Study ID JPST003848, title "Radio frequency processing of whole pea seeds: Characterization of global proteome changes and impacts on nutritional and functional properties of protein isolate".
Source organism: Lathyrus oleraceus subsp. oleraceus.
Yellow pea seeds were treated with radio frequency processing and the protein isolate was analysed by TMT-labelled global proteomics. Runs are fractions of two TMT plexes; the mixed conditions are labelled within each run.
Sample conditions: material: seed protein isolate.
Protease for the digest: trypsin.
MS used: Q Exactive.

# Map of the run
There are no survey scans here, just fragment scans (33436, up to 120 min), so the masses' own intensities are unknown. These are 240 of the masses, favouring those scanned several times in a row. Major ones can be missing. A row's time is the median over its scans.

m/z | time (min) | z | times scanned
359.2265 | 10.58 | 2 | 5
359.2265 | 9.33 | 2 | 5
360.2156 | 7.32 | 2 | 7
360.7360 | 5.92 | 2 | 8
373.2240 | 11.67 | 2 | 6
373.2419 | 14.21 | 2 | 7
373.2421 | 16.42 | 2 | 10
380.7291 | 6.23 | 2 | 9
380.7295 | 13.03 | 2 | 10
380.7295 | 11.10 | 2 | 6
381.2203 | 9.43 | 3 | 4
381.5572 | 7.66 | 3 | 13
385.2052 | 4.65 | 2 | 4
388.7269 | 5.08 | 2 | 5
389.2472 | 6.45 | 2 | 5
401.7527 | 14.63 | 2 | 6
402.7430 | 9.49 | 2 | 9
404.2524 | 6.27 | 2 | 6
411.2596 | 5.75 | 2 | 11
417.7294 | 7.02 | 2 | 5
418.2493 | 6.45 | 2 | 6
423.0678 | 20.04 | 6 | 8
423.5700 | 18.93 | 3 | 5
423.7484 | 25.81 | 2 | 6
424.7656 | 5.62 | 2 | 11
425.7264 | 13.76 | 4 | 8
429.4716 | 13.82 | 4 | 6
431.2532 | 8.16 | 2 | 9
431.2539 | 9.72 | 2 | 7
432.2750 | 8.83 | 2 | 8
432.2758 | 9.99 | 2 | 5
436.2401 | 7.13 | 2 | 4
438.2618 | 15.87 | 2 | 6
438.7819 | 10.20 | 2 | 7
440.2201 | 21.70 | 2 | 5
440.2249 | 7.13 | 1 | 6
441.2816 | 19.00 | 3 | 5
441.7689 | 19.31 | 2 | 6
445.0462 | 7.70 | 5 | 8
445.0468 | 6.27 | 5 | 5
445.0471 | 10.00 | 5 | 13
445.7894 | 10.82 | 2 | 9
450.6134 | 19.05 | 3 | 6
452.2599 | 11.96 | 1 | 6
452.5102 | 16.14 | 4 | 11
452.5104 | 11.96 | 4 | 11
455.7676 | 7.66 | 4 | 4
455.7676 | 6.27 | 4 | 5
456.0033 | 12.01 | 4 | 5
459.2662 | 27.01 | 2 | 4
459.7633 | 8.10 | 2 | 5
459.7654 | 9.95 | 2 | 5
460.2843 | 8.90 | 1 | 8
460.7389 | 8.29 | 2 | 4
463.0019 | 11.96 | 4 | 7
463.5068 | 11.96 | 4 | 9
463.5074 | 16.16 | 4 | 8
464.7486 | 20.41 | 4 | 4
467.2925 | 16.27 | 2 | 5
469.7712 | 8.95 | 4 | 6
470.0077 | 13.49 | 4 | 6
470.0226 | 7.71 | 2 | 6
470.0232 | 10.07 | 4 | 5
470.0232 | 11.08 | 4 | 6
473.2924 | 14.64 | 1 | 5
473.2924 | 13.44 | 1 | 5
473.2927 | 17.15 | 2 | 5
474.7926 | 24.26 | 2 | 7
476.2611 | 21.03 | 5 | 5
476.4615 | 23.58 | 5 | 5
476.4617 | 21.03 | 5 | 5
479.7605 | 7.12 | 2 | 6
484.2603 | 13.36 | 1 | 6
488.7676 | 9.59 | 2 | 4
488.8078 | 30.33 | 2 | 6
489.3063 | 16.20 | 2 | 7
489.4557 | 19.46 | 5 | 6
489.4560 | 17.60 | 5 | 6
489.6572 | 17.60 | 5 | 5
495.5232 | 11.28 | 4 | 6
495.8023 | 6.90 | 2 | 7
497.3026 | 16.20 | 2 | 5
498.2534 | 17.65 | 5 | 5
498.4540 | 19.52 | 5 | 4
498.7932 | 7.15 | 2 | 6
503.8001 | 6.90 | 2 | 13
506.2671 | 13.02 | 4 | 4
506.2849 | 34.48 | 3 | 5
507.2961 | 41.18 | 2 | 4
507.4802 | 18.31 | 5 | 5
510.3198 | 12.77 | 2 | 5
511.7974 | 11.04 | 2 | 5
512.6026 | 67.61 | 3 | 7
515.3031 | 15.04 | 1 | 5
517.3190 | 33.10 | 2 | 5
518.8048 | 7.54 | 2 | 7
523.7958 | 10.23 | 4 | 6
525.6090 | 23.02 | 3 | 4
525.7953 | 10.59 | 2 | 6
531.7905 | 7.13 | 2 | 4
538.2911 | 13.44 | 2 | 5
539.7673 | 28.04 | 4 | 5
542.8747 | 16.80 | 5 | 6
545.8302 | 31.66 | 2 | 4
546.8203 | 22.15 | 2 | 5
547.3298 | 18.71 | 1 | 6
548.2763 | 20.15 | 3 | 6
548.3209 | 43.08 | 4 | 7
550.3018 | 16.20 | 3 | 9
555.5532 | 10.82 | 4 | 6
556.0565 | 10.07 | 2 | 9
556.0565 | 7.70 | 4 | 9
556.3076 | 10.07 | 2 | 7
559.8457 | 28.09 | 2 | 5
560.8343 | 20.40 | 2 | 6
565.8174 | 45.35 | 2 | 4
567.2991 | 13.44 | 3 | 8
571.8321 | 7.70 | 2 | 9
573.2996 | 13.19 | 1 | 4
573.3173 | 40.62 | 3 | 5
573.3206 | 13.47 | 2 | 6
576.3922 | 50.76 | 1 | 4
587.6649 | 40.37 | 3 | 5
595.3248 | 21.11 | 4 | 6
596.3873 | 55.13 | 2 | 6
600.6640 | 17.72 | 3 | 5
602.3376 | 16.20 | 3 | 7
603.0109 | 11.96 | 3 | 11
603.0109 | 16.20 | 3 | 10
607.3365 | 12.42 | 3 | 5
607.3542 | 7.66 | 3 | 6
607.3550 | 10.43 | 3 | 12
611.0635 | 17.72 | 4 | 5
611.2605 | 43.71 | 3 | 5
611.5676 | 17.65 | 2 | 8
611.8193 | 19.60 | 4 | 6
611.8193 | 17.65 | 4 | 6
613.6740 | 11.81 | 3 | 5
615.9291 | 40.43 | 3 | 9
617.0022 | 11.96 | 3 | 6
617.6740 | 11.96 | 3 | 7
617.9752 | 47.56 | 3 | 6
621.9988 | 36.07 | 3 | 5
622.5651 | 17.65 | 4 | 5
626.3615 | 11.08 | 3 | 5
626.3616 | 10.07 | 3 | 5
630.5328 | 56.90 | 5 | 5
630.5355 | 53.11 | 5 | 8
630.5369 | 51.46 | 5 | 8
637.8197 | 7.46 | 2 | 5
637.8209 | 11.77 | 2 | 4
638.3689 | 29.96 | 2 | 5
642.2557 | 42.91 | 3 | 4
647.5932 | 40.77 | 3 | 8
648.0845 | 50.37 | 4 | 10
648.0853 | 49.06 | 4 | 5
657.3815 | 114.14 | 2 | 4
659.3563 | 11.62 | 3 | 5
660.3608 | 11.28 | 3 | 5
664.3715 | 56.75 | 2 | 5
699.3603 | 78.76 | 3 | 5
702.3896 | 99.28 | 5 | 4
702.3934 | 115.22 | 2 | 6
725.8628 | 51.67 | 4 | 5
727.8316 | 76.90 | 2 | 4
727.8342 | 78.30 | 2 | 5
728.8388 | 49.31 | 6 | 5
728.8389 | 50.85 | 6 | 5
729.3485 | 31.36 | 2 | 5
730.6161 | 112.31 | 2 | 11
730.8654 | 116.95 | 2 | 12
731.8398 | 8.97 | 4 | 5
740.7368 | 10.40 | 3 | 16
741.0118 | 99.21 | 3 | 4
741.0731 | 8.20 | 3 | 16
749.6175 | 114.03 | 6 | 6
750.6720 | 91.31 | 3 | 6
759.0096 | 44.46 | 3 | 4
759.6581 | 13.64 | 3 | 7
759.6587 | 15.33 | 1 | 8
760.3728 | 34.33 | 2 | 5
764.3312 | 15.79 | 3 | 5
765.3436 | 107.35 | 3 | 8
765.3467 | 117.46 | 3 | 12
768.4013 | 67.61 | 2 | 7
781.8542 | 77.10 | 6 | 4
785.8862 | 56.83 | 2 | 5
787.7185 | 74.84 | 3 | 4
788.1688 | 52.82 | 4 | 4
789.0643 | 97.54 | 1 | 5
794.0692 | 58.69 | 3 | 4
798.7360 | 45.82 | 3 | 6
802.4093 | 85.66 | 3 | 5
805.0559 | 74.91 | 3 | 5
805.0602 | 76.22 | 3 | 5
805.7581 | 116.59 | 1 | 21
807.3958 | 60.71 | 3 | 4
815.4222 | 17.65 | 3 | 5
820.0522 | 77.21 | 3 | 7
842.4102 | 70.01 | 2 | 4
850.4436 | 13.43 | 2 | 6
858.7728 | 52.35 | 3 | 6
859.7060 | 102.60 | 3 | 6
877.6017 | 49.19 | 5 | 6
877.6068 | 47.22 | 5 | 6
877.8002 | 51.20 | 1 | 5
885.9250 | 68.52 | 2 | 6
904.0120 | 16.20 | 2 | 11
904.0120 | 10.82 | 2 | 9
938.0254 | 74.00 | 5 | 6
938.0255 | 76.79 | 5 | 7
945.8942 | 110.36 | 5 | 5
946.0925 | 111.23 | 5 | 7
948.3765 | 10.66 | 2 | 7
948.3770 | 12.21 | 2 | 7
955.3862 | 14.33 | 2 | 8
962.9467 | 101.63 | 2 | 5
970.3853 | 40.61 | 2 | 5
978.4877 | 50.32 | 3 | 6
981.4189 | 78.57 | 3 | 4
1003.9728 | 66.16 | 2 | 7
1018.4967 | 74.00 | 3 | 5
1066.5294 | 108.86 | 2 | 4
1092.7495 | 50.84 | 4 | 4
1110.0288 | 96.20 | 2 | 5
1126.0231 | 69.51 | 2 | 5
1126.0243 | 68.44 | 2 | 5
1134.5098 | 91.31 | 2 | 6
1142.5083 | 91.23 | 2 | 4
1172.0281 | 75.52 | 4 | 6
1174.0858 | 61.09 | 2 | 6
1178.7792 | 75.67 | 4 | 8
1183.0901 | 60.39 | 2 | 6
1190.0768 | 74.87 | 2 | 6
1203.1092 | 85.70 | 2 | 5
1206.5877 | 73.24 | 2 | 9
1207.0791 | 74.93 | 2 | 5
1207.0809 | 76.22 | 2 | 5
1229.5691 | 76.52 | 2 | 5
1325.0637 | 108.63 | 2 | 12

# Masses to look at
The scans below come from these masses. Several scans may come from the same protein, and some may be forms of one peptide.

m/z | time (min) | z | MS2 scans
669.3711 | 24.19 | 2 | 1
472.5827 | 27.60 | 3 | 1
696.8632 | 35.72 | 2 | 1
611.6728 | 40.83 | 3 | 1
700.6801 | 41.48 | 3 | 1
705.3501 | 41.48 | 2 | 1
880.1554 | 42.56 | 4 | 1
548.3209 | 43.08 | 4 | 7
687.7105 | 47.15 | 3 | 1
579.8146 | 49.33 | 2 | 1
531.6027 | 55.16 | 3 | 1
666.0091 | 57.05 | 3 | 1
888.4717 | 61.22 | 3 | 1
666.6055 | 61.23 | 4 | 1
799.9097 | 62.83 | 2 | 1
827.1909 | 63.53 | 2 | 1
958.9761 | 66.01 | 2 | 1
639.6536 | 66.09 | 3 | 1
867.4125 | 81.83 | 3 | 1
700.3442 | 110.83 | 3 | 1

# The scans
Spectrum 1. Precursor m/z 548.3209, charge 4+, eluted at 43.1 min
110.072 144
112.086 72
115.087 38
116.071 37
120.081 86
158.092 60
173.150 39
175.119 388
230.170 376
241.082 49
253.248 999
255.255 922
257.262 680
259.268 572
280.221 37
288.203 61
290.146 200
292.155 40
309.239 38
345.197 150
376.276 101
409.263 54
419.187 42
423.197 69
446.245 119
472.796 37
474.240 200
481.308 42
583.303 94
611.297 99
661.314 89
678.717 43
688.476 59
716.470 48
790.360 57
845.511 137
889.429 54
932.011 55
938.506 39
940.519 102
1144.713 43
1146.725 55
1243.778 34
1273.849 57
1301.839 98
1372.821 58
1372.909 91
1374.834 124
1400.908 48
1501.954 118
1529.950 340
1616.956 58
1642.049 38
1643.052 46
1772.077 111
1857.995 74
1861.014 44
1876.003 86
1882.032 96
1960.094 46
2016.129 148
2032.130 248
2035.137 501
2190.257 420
Leading candidate: [TMT6plex]-K[TMT6plex]EEVK[TMT6plex]VEIEEDR
Estimated confidence: high
Fragment ions: R-NH3 immonium at 112.09 | y1-NH3 at 158.09 | y1 at 175.12 | whole tag at 230.17 | y2 at 290.15 | y3 at 419.19 | b4++ at 472.80 | y5 at 661.31 | a2 at 688.48 | b2 at 716.47 | y6 at 790.36 | b3 at 845.51 | y7 at 889.43 | a5 at 1273.85 | b5 at 1301.84 | a6 at 1372.91 | b6 at 1400.91 | a7 at 1501.95 | b7 at 1529.95 | b9 at 1772.08 | b11 at 2016.13 | parent at 2190.26

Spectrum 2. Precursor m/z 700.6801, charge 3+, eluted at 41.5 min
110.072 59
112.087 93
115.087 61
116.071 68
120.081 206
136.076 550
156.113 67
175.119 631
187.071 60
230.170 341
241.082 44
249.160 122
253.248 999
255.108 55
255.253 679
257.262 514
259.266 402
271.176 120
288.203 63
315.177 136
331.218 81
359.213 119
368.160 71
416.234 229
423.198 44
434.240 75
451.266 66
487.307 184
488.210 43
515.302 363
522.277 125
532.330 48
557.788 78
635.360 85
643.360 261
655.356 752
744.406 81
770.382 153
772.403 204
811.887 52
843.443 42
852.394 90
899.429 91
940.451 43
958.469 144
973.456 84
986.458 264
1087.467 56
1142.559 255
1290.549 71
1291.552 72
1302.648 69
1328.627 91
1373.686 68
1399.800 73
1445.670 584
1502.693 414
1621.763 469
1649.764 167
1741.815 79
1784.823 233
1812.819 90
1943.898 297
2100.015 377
Leading candidate: [TMT6plex]-EGVQEADRSEDGFYIR
Estimated confidence: high
Fragment ions: R-NH3 immonium at 112.09 | F immonium at 120.08 | Y immonium at 136.08 | y1 at 175.12 | int AD at 187.07 | whole tag at 230.17 | y2-NH3 at 271.18 | y2 at 288.20 | a1 at 331.22 | b1 at 359.21 | int GFY at 368.16 | b2 at 416.23 | y3-NH3 at 434.24 | y3 at 451.27 | a3 at 487.31 | int DRSE at 488.21 | b3 at 515.30 | b8++ at 557.79 | b4 at 643.36 | y5 at 655.36 | a5 at 744.41 | y6 at 770.38 | b5 at 772.40 | b6 at 843.44 | y7 at 899.43 | b7-H2O at 940.45 | b7 at 958.47 | y8 at 986.46 | y9 at 1142.56 | y11 at 1328.63 | b11 at 1445.67 | b12 at 1502.69 | a13 at 1621.76 | b13 at 1649.76 | y15 at 1741.82 | a14 at 1784.82 | b14 at 1812.82 | parent at 2100.02

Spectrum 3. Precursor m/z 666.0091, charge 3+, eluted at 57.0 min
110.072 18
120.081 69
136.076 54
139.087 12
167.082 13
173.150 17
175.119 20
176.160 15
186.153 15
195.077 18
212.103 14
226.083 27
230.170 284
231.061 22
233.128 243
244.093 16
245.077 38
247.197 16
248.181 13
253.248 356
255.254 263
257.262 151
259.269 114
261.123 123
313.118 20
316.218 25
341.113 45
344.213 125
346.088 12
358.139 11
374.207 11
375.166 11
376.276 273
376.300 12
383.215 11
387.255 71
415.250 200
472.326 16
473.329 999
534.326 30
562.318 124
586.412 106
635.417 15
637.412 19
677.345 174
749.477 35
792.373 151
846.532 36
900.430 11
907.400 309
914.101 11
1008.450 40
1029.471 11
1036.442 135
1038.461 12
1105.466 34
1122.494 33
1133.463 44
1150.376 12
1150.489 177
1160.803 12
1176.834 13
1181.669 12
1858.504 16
Leading candidate: [TMT6plex]-NAFDDDENPYLPK[TMT6plex]
Estimated confidence: high
Fragment ions: F immonium at 120.08 | Y immonium at 136.08 | int NP at 212.10 | int EN-H2O at 226.08 | whole tag at 230.17 | int DD at 231.06 | int PY-CO at 233.13 | int EN at 244.09 | int DE at 245.08 | int PY at 261.12 | a1 at 316.22 | b1 at 344.21 | int DDD at 346.09 | int PYL at 374.21 | int NPY at 375.17 | y1 at 376.28 | a2 at 387.26 | b2 at 415.25 | y2 at 473.33 | a3 at 534.33 | b3 at 562.32 | y3 at 586.41 | b4 at 677.35 | y4 at 749.48 | b5 at 792.37 | y5 at 846.53 | b6 at 907.40 | a7 at 1008.45 | b7 at 1036.44 | a8 at 1122.49 | b8-NH3 at 1133.46 | b8 at 1150.49

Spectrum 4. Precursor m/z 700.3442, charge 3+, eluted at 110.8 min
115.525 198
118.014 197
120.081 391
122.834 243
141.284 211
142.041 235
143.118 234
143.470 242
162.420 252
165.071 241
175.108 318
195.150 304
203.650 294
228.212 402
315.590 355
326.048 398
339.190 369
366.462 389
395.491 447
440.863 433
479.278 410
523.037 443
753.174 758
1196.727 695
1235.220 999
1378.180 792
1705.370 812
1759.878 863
Leading candidate: no reliable match

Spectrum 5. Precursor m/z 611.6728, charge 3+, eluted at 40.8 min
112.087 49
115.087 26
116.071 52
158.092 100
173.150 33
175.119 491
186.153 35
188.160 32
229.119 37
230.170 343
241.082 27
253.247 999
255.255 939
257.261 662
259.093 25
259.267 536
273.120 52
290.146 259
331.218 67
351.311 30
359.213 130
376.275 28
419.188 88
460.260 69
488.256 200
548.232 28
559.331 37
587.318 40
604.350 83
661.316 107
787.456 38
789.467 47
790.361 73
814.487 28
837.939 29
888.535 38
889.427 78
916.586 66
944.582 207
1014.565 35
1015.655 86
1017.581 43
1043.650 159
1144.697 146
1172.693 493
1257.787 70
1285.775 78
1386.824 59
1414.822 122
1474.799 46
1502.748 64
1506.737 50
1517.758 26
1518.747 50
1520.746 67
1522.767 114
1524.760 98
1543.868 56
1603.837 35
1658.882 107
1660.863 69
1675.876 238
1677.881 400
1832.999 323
Against scan 1, this peptide measures about 357.26 Da lighter. Shared peaks include that scan's y1, y2, y3, y5, y6 and y7. Shifted by that mass: scan 1's b2 to 359.21 (b1 here), b3 to 488.26 (b2 here), b5 to 944.58 (b4 here), b6 to 1043.65 (b5 here), b7 to 1172.69 (b6 here).
Leading candidate: [TMT6plex]-EEVK[TMT6plex]VEIEEDR
Estimated confidence: high
Fragment ions: R-NH3 immonium at 112.09 | y1-NH3 at 158.09 | y1 at 175.12 | whole tag at 230.17 | y2-NH3 at 273.12 | y2 at 290.15 | a1 at 331.22 | b1 at 359.21 | y3 at 419.19 | a2 at 460.26 | b2 at 488.26 | y4 at 548.23 | a3 at 559.33 | y5 at 661.32 | y6 at 790.36 | y7 at 889.43 | a4 at 916.59 | b4 at 944.58 | a5 at 1015.66 | b5 at 1043.65 | a6 at 1144.70 | b6 at 1172.69 | a7 at 1257.79 | b7 at 1285.78 | a8 at 1386.82 | b8 at 1414.82 | y10 at 1474.80 | b9 at 1543.87 | b10 at 1658.88 | parent at 1833.00

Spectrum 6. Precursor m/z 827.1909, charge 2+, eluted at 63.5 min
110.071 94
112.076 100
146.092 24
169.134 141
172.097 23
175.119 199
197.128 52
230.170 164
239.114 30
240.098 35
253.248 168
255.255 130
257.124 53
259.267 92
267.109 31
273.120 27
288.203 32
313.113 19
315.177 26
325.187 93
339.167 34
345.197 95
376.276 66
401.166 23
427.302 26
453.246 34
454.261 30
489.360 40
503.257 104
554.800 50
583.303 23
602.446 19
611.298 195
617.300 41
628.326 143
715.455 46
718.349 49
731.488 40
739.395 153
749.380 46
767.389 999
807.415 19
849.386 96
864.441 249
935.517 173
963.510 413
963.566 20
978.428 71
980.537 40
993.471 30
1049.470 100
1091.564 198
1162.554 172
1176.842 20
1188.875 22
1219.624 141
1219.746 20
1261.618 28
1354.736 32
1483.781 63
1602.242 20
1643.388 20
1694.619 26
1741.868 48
Leading candidate: no reliable match

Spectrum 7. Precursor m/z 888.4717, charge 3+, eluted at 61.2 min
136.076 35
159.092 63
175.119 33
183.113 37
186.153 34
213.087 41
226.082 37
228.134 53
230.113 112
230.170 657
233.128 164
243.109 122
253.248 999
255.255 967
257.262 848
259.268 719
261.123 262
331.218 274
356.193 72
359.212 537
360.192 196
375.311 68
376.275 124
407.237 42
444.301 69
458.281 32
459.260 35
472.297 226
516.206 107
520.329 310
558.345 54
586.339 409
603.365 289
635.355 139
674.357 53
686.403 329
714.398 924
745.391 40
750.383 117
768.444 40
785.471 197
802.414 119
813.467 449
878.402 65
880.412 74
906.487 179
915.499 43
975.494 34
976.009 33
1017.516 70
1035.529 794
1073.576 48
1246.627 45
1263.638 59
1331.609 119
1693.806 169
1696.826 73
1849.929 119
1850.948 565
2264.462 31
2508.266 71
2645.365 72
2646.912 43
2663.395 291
Leading candidate: [TMT6plex]-ELNQVPYVVELDERDDGSK[TMT6plex]
Estimated confidence: high
Fragment ions: Y immonium at 136.08 | int LN at 228.13 | whole tag at 230.17 | int PY-CO at 233.13 | int NQ at 243.11 | int PY at 261.12 | a1 at 331.22 | int LNQ at 356.19 | b1 at 359.21 | int VPY at 360.19 | y1 at 376.28 | a2 at 444.30 | int VPYV at 459.26 | b2 at 472.30 | int DERD at 516.21 | y3 at 520.33 | a3 at 558.35 | b3 at 586.34 | y4 at 635.36 | a4 at 686.40 | b4 at 714.40 | y5 at 750.38 | a5 at 785.47 | b5 at 813.47 | y6 at 906.49 | y7-H2O at 1017.52 | y7 at 1035.53 | b7 at 1073.58 | y9 at 1263.64 | y14 at 1850.95 | parent at 2663.40

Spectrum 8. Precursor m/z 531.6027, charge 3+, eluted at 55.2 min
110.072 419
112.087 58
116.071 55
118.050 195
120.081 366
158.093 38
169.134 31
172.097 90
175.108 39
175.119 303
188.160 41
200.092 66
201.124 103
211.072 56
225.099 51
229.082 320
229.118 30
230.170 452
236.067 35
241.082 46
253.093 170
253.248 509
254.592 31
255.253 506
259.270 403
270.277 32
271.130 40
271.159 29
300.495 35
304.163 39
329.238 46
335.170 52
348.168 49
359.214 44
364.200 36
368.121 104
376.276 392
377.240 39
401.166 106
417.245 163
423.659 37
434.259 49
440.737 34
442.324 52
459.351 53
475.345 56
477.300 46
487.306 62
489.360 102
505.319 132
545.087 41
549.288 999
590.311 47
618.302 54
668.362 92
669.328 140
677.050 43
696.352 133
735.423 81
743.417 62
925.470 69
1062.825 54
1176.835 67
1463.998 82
Leading candidate: [TMT6plex]-FGDFIDHDIER
Estimated confidence: high
Fragment ions: H immonium at 110.07 | R-NH3 immonium at 112.09 | F immonium at 120.08 | y1-NH3 at 158.09 | y1 at 175.12 | whole tag at 230.17 | y2 at 304.16 | y5++ at 335.17 | int DHD at 368.12 | b1 at 377.24 | y3 at 417.25 | b2 at 434.26 | b3 at 549.29 | a4 at 668.36 | y5 at 669.33 | b4 at 696.35

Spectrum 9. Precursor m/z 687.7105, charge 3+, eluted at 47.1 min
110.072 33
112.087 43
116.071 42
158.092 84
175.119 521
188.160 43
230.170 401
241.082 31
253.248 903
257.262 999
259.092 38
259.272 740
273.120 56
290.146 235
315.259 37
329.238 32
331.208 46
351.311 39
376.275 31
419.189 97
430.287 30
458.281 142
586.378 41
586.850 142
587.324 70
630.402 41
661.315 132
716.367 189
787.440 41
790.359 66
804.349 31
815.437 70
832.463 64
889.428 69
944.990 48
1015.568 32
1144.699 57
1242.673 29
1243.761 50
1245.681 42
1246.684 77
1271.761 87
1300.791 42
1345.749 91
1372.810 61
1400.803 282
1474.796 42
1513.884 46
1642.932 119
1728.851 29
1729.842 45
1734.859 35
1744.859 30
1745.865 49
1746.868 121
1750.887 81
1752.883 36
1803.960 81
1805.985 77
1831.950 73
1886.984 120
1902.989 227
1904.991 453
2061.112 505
Compared with scan 1, this peptide measures about 129.14 Da lighter. The peaks in common include scan 1's y1, y2, y3, y5, y6 and y7. Shifted by that mass: scan 1's b2 to 587.32, b3 to 716.37, b6 to 1271.76, b7 to 1400.80, b9 to 1642.93.
Leading candidate: [TMT6plex]-K[Succinyl]EEVK[TMT6plex]VEIEEDR
Estimated confidence: fairly high
Fragment ions: R-NH3 immonium at 112.09 | y1-NH3 at 158.09 | y1 at 175.12 | whole tag at 230.17 | y2-NH3 at 273.12 | y2 at 290.15 | y3 at 419.19 | a1 at 430.29 | b1 at 458.28 | int EVK[TMT6plex] at 586.38 | b5++ at 586.85 | b2 at 587.32 | y5 at 661.32 | b3 at 716.37 | a4 at 787.44 | y6 at 790.36 | b4 at 815.44 | y7 at 889.43 | a6 at 1243.76 | y8 at 1246.68 | b6 at 1271.76 | y9 at 1345.75 | a7 at 1372.81 | b7 at 1400.80 | y10 at 1474.80 | b8 at 1513.88 | b9 at 1642.93 | b11 at 1886.98 | parent at 2061.11

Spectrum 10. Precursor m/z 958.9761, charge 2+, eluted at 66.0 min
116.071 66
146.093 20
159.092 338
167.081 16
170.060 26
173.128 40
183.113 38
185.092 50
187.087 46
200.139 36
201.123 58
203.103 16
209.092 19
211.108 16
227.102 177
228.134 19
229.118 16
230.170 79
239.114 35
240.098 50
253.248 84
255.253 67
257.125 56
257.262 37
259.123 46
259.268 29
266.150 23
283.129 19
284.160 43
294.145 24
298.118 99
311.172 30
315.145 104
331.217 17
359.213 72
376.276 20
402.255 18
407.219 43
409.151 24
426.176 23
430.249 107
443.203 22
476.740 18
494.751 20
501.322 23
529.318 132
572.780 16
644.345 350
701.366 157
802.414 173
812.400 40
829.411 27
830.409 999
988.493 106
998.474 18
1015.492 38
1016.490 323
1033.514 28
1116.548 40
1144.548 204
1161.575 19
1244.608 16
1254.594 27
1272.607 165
Leading candidate: [TMT6plex]-EAVDGEWQQVTTVEP
Estimated confidence: high
Fragment ions: y1 at 116.07 | W immonium at 159.09 | int VT-CO at 173.13 | int VT-H2O at 183.11 | int TT-H2O at 185.09 | int QV-CO at 200.14 | int VT at 201.12 | int TT at 203.10 | int VE-H2O at 211.11 | y2-H2O at 227.10 | int QV at 228.13 | int VE at 229.12 | whole tag at 230.17 | int QQ at 257.13 | int WQ at 315.15 | a1 at 331.22 | b1 at 359.21 | a2 at 402.26 | b2 at 430.25 | int WQQ at 443.20 | a3 at 501.32 | b3 at 529.32 | b4 at 644.35 | b5 at 701.37 | a6 at 802.41 | b6-H2O at 812.40 | b6 at 830.41 | a7 at 988.49 | b7-H2O at 998.47 | b7 at 1016.49 | a8 at 1116.55 | b8 at 1144.55 | a9 at 1244.61 | b9-H2O at 1254.59 | b9 at 1272.61

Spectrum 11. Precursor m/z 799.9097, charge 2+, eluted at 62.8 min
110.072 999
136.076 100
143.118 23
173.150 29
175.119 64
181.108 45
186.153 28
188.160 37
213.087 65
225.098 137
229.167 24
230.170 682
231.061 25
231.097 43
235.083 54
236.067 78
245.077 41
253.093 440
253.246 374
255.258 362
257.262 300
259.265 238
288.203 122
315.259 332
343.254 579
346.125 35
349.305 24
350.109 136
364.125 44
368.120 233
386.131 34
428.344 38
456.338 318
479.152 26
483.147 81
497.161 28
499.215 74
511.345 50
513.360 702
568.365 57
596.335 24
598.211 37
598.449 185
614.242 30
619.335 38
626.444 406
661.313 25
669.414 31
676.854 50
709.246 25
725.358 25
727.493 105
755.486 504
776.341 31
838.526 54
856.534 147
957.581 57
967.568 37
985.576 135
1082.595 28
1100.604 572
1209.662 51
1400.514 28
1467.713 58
Leading candidate: [TMT6plex]-LLGIETEDHDDL
Estimated confidence: high
Fragment ions: H immonium at 110.07 | int ET-H2O at 213.09 | int DH-CO at 225.10 | whole tag at 230.17 | int DD at 231.06 | int ET at 231.10 | int ED at 245.08 | int DH at 253.09 | a1 at 315.26 | b1 at 343.25 | int TED at 346.13 | int DHD at 368.12 | a2 at 428.34 | b2 at 456.34 | int DHDD at 483.15 | int EDHD at 497.16 | y4 at 499.22 | b3 at 513.36 | a4 at 598.45 | y5 at 614.24 | b9++ at 619.34 | b4 at 626.44 | b10++ at 676.85 | b11-H2O++ at 725.36 | a5 at 727.49 | b5 at 755.49 | b6-H2O at 838.53 | b6 at 856.53 | a7 at 957.58 | b7-H2O at 967.57 | b7 at 985.58 | b8-H2O at 1082.60 | b8 at 1100.60 | b11 at 1467.71

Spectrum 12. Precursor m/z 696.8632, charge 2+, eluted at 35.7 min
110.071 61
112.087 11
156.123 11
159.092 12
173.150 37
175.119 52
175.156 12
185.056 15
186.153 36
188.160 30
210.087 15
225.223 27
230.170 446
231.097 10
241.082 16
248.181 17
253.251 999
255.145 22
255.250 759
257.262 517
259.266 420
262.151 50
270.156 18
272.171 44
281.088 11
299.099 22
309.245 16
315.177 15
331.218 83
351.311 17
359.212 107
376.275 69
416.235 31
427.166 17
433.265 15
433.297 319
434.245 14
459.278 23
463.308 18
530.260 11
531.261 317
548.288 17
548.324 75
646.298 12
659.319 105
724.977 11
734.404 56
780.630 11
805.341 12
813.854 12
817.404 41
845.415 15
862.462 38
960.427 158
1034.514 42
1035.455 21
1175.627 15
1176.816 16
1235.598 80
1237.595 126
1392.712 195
Leading candidate: [TMT6plex]-EGDQWDGK[TMT6plex]
Estimated confidence: high
Fragment ions: W immonium at 159.09 | whole tag at 230.17 | a1 at 331.22 | b1 at 359.21 | y1 at 376.28 | b2 at 416.24 | y2 at 433.30 | b3 at 531.26 | y3 at 548.32 | b4 at 659.32 | y4 at 734.40 | y5 at 862.46 | b6 at 960.43 | y7 at 1034.51 | parent at 1392.71

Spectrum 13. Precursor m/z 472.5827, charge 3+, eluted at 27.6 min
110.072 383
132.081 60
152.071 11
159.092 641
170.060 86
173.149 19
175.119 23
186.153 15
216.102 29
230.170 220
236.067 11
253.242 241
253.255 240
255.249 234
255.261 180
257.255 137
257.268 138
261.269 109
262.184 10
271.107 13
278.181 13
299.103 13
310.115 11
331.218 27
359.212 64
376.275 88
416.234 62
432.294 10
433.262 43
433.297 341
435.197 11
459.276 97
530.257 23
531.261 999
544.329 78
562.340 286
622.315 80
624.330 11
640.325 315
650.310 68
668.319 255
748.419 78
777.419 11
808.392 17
Leading candidate: [TMT6plex]-EGDHWEGK[TMT6plex]
Estimated confidence: high
Fragment ions: H immonium at 110.07 | W immonium at 159.09 | whole tag at 230.17 | int GDH at 310.12 | a1 at 331.22 | b1 at 359.21 | y1 at 376.28 | b2 at 416.23 | y2 at 433.30 | b3 at 531.26 | y3-H2O at 544.33 | y3 at 562.34 | a4 at 640.33 | b4-H2O at 650.31 | b4 at 668.32 | y4 at 748.42

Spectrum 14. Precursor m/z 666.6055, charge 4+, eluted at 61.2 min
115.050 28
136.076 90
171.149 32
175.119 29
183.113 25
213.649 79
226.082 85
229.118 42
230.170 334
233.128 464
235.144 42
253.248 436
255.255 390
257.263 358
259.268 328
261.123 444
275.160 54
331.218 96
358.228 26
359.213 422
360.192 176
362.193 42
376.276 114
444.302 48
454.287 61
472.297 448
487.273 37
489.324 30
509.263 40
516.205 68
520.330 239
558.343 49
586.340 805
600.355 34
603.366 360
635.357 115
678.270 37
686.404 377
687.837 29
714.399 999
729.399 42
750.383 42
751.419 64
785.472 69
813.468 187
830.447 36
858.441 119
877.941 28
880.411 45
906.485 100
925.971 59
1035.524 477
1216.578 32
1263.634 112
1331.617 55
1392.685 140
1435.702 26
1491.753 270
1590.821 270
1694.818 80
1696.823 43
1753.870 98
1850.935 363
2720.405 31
The same neutral mass as scan 7, in a different charge state and at about the same time. Shared peaks include that scan's y1, y3, y4, y5, y6, y7, y9 and y14.
Leading candidate: [TMT6plex]-ELNQVPYVVELDERDDGSK[TMT6plex]
Estimated confidence: high
Fragment ions: Y immonium at 136.08 | int VE at 229.12 | whole tag at 230.17 | int PY-CO at 233.13 | int PY at 261.12 | a1 at 331.22 | b1 at 359.21 | int VPY at 360.19 | y1 at 376.28 | a2 at 444.30 | b2-H2O at 454.29 | b2 at 472.30 | y7-H2O++ at 509.26 | int DERD at 516.21 | y3 at 520.33 | a3 at 558.34 | b3 at 586.34 | y4 at 635.36 | a4 at 686.40 | y10-H2O++ at 687.84 | b4 at 714.40 | y5 at 750.38 | a5 at 785.47 | b5 at 813.47 | y6 at 906.49 | y14++ at 925.97 | y7 at 1035.52 | y9 at 1263.63 | y10 at 1392.69 | y11 at 1491.75 | y12 at 1590.82 | y13 at 1753.87 | y14 at 1850.94

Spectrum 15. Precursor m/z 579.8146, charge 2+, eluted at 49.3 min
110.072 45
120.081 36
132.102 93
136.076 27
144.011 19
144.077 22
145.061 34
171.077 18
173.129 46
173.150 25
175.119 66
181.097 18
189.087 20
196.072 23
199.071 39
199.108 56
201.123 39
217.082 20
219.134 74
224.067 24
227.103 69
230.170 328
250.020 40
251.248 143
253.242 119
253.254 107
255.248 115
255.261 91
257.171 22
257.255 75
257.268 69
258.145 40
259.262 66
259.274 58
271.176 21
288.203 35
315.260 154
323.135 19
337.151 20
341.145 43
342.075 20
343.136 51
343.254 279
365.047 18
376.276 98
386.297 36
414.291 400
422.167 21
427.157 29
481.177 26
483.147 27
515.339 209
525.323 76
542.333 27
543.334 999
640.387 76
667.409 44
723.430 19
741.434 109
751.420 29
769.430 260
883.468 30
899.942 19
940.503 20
Leading candidate: [TMT6plex]-IAEPENGSL
Estimated confidence: high
Fragment ions: y1 at 132.10 | int GS at 145.06 | int EP-CO at 199.11 | y2-H2O at 201.12 | y2 at 219.13 | int EP at 227.10 | whole tag at 230.17 | y3-H2O at 258.15 | a1 at 315.26 | int PEN-H2O at 323.14 | int PEN at 341.15 | b1 at 343.25 | a2 at 386.30 | b2 at 414.29 | a3 at 515.34 | b3-H2O at 525.32 | b3 at 543.33 | b4 at 640.39 | a5 at 741.43 | b5-H2O at 751.42 | b5 at 769.43 | b6 at 883.47

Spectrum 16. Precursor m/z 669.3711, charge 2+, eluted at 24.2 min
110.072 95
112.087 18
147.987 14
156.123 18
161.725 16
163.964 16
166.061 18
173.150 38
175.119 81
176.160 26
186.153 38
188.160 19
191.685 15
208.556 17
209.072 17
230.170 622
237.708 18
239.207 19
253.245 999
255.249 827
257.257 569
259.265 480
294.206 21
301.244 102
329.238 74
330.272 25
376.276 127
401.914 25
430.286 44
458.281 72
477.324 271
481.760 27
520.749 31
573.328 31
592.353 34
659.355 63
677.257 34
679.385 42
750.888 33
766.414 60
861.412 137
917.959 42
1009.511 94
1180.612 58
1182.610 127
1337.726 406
Leading candidate: [TMT6plex]-VENSSDTK[TMT6plex]
Estimated confidence: high
Fragment ions: whole tag at 230.17 | a1 at 301.24 | b1 at 329.24 | y1 at 376.28 | a2 at 430.29 | b2 at 458.28 | y2 at 477.32 | y3 at 592.35 | b4 at 659.36 | y4 at 679.39 | y5 at 766.41 | b6 at 861.41 | parent at 1337.73

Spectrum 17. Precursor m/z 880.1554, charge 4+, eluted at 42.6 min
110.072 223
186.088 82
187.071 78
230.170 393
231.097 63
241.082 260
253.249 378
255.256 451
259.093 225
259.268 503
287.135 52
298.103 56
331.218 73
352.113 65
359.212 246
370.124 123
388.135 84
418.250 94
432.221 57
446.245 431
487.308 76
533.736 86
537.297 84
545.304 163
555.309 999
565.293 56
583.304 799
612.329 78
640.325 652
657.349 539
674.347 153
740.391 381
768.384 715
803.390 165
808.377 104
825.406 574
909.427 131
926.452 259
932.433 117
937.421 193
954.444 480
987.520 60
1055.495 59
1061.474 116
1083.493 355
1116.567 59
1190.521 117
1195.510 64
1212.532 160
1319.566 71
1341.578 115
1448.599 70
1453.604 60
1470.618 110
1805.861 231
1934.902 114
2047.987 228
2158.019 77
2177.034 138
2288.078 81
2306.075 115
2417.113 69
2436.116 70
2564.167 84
Leading candidate: [TMT6plex]-ESHGQWEEEEELEK[TMT6plex]EEEEEEEIQR
Estimated confidence: medium
Fragment ions: H immonium at 110.07 | int GQ at 186.09 | whole tag at 230.17 | int EE-CO at 231.10 | int EE-H2O at 241.08 | int EE at 259.09 | a1 at 331.22 | b1 at 359.21 | int EEE-H2O at 370.12 | int EEE at 388.14 | a2 at 418.25 | b2 at 446.25 | int EK[TMT6plex] at 487.31 | y4 at 545.30 | a3 at 555.31 | b3-H2O at 565.29 | b3 at 583.30 | a4 at 612.33 | b4 at 640.33 | y5 at 674.35 | a5 at 740.39 | b5 at 768.38 | y6 at 803.39 | y7 at 932.43 | y8 at 1061.47 | y9 at 1190.52 | y10 at 1319.57 | b10-NH3 at 1453.60 | y12 at 1805.86 | y14 at 2047.99 | y15 at 2177.03 | y16-H2O at 2288.08 | y16 at 2306.08 | y17-H2O at 2417.11 | y18 at 2564.17

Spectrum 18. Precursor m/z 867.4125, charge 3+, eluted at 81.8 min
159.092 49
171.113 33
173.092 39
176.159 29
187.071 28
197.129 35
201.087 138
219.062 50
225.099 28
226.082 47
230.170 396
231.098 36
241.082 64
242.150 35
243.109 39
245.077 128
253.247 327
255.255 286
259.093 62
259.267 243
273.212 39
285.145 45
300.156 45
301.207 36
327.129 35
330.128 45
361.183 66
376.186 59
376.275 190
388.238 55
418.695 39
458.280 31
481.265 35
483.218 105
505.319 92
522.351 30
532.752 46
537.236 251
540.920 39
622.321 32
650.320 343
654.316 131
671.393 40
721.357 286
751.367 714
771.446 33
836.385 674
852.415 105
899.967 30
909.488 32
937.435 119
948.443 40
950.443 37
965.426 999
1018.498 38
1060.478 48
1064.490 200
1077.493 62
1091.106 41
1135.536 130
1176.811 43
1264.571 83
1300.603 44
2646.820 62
Leading candidate: [+229.1629]-ASC[+45.9877]LADEVAEEIQNTPC[+45.9877]EK[+229.1629]
Estimated confidence: fairly high
Fragment ions: int VA at 171.11 | int AE-CO at 173.09 | int AD at 187.07 | int AE at 201.09 | whole tag at 230.17 | int EE-CO at 231.10 | int EE-H2O at 241.08 | int IQ at 242.15 | int QN at 243.11 | int DE at 245.08 | int EE at 259.09 | a1 at 273.21 | int LAD at 300.16 | b1 at 301.21 | int AEE at 330.13 | y4++ at 376.19 | y1 at 376.28 | b2 at 388.24 | y2 at 505.32 | b3 at 537.24 | a4 at 622.32 | b4 at 650.32 | y3 at 654.32 | b5 at 721.36 | y4 at 751.37 | b6 at 836.39 | y5 at 852.42 | a7 at 937.44 | y6-H2O at 948.44 | b7 at 965.43 | b8 at 1064.49 | y7-NH3 at 1077.49 | b9 at 1135.54 | b10 at 1264.57 | parent++ at 1300.60

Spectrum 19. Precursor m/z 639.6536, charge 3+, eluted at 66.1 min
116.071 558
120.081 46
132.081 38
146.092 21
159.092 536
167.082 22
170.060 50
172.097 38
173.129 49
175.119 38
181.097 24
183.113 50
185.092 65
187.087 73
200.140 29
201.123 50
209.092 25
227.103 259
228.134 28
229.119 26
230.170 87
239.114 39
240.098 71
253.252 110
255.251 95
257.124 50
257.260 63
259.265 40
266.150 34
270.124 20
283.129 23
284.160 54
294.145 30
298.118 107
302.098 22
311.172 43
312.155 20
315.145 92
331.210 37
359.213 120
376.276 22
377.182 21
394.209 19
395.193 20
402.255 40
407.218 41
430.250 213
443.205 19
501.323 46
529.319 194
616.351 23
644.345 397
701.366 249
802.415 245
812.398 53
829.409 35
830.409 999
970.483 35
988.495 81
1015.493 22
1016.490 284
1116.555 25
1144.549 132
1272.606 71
The same neutral mass as scan 10, at another charge and at about the same time. Recurring here: scan 10's b3, b4, b5, b6, b7, b8, b9 and y1.
Leading candidate: [TMT6plex]-EAVDGEWQQVTTVEP
Estimated confidence: high
Fragment ions: y1 at 116.07 | W immonium at 159.09 | int VT-CO at 173.13 | int VT-H2O at 183.11 | int QV-CO at 200.14 | int VT at 201.12 | y2-H2O at 227.10 | int QV at 228.13 | int VE at 229.12 | whole tag at 230.17 | int QQ at 257.12 | int DGE at 302.10 | int WQ at 315.15 | b1 at 359.21 | a2 at 402.26 | b2 at 430.25 | int WQQ at 443.21 | a3 at 501.32 | b3 at 529.32 | a4 at 616.35 | b4 at 644.35 | b5 at 701.37 | a6 at 802.42 | b6-H2O at 812.40 | b6 at 830.41 | a7 at 988.50 | b7 at 1016.49 | a8 at 1116.56 | b8 at 1144.55 | b9 at 1272.61

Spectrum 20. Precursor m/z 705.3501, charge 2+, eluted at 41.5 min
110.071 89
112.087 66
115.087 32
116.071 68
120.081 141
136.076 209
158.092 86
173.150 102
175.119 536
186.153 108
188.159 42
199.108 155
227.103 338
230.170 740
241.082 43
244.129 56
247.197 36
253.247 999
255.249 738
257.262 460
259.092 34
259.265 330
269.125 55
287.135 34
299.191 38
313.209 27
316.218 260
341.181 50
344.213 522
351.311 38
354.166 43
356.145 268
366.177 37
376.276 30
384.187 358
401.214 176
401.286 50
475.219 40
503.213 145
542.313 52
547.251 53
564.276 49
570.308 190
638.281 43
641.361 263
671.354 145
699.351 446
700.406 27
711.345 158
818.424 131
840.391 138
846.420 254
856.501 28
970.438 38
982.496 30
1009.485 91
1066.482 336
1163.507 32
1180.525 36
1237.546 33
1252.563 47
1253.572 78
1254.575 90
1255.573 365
Leading candidate: [TMT6plex]-NPEEFYPER
Estimated confidence: high
Fragment ions: R-NH3 immonium at 112.09 | F immonium at 120.08 | Y immonium at 136.08 | y1-NH3 at 158.09 | y1 at 175.12 | whole tag at 230.17 | y2-NH3 at 287.14 | a1 at 316.22 | b1 at 344.21 | int PEE at 356.15 | y3-NH3 at 384.19 | y3 at 401.21 | int PEEF at 503.21 | a3 at 542.31 | y4-NH3 at 547.25 | y4 at 564.28 | b3 at 570.31 | a4 at 671.35 | b4 at 699.35 | y5 at 711.35 | a5 at 818.42 | y6 at 840.39 | b5 at 846.42 | b6 at 1009.49 | y8 at 1066.48

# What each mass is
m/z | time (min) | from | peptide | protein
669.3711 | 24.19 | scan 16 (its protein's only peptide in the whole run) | [TMT6plex]-VENSSDTK[TMT6plex] | Import inner membrane translocase subunit (A0A9D4WPM6) (rests on one peptide)
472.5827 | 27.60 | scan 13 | [TMT6plex]-EGDHWEGK[TMT6plex] | a variant or close relative of Protein transport protein S13 B (A0A9D5B7R5)
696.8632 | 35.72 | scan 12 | [TMT6plex]-EGDQWDGK[TMT6plex] | Protein transport protein S13 B (A0A9D5B7R5)
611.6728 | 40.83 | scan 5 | [TMT6plex]-EEVK[TMT6plex]VEIEEDR | SHSP domain-containing protein (A0A9D4Y754)
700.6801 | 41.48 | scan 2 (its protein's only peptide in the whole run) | [TMT6plex]-EGVQEADRSEDGFYIR | agpl1 (rests on one peptide)
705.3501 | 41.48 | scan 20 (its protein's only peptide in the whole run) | [TMT6plex]-NPEEFYPER | Cytochrome P450 (A0A9D4VZN5) (rests on one peptide)
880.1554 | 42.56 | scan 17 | [TMT6plex]-ESHGQWEEEEELEK[TMT6plex]EEEEEEEIQR (uncertain) | -
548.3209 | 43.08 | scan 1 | [TMT6plex]-K[TMT6plex]EEVK[TMT6plex]VEIEEDR | SHSP domain-containing protein (A0A9D4Y754)
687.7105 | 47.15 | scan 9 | [TMT6plex]-K[Succinyl]EEVK[TMT6plex]VEIEEDR | SHSP domain-containing protein (A0A9D4Y754)
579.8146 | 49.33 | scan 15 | [TMT6plex]-IAEPENGSL | Asparagine synthetase [glutamine-hydrolyzing] (A0A9D5ACB3)
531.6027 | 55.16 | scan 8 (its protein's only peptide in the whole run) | [TMT6plex]-FGDFIDHDIER | Annexin (A0A9D4VGM5) (rests on one peptide)
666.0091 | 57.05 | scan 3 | [TMT6plex]-NAFDDDENPYLPK[TMT6plex] | Asparagine synthetase [glutamine-hydrolyzing] (A0A9D5ACB3)
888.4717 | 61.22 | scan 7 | [TMT6plex]-ELNQVPYVVELDERDDGSK[TMT6plex] | Glutaredoxin-C4 (A0A9D5GYG8)
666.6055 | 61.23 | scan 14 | [TMT6plex]-ELNQVPYVVELDERDDGSK[TMT6plex] | Glutaredoxin-C4 (A0A9D5GYG8)
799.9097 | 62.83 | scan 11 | [TMT6plex]-LLGIETEDHDDL | Glutaredoxin-C4 (A0A9D5GYG8)
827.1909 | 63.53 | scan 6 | unassigned | -
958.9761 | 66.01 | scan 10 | [TMT6plex]-EAVDGEWQQVTTVEP | Protein transport protein S13 B (A0A9D5B7R5)
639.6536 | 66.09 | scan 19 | [TMT6plex]-EAVDGEWQQVTTVEP | Protein transport protein S13 B (A0A9D5B7R5)
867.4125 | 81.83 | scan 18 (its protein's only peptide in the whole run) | [+229.1629]-ASC[+45.9877]LADEVAEEIQNTPC[+45.9877]EK[+229.1629] | Uncharacterized GPI-anchored protein At5g19230-like domain-containing protein (A0A9D4XPV0) (rests on one peptide)
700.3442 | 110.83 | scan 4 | unassigned | -

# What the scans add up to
- Scans 1, 5 and 9: 2 peptides of SHSP domain-containing protein (KIW84_021205, A0A9D4Y754). These scans cover residues 90-101 of its 175 residues.
- Scans 3 and 15: 2 peptides of Asparagine synthetase [glutamine-hydrolyzing] (KIW84_052709, A0A9D5ACB3). These scans cover residues 431-443 and 562-570 of its 570 residues.
- Scans 7, 11 and 14: 2 peptides of Glutaredoxin-C4 (KIW84_013931, A0A9D5GYG8). These scans cover residues 65-83 and 125-136 of its 136 residues.
- Scans 10, 12, 13 and 19: 3 peptides of Protein transport protein S13 B (KIW84_020346, A0A9D5B7R5) or of its close relatives.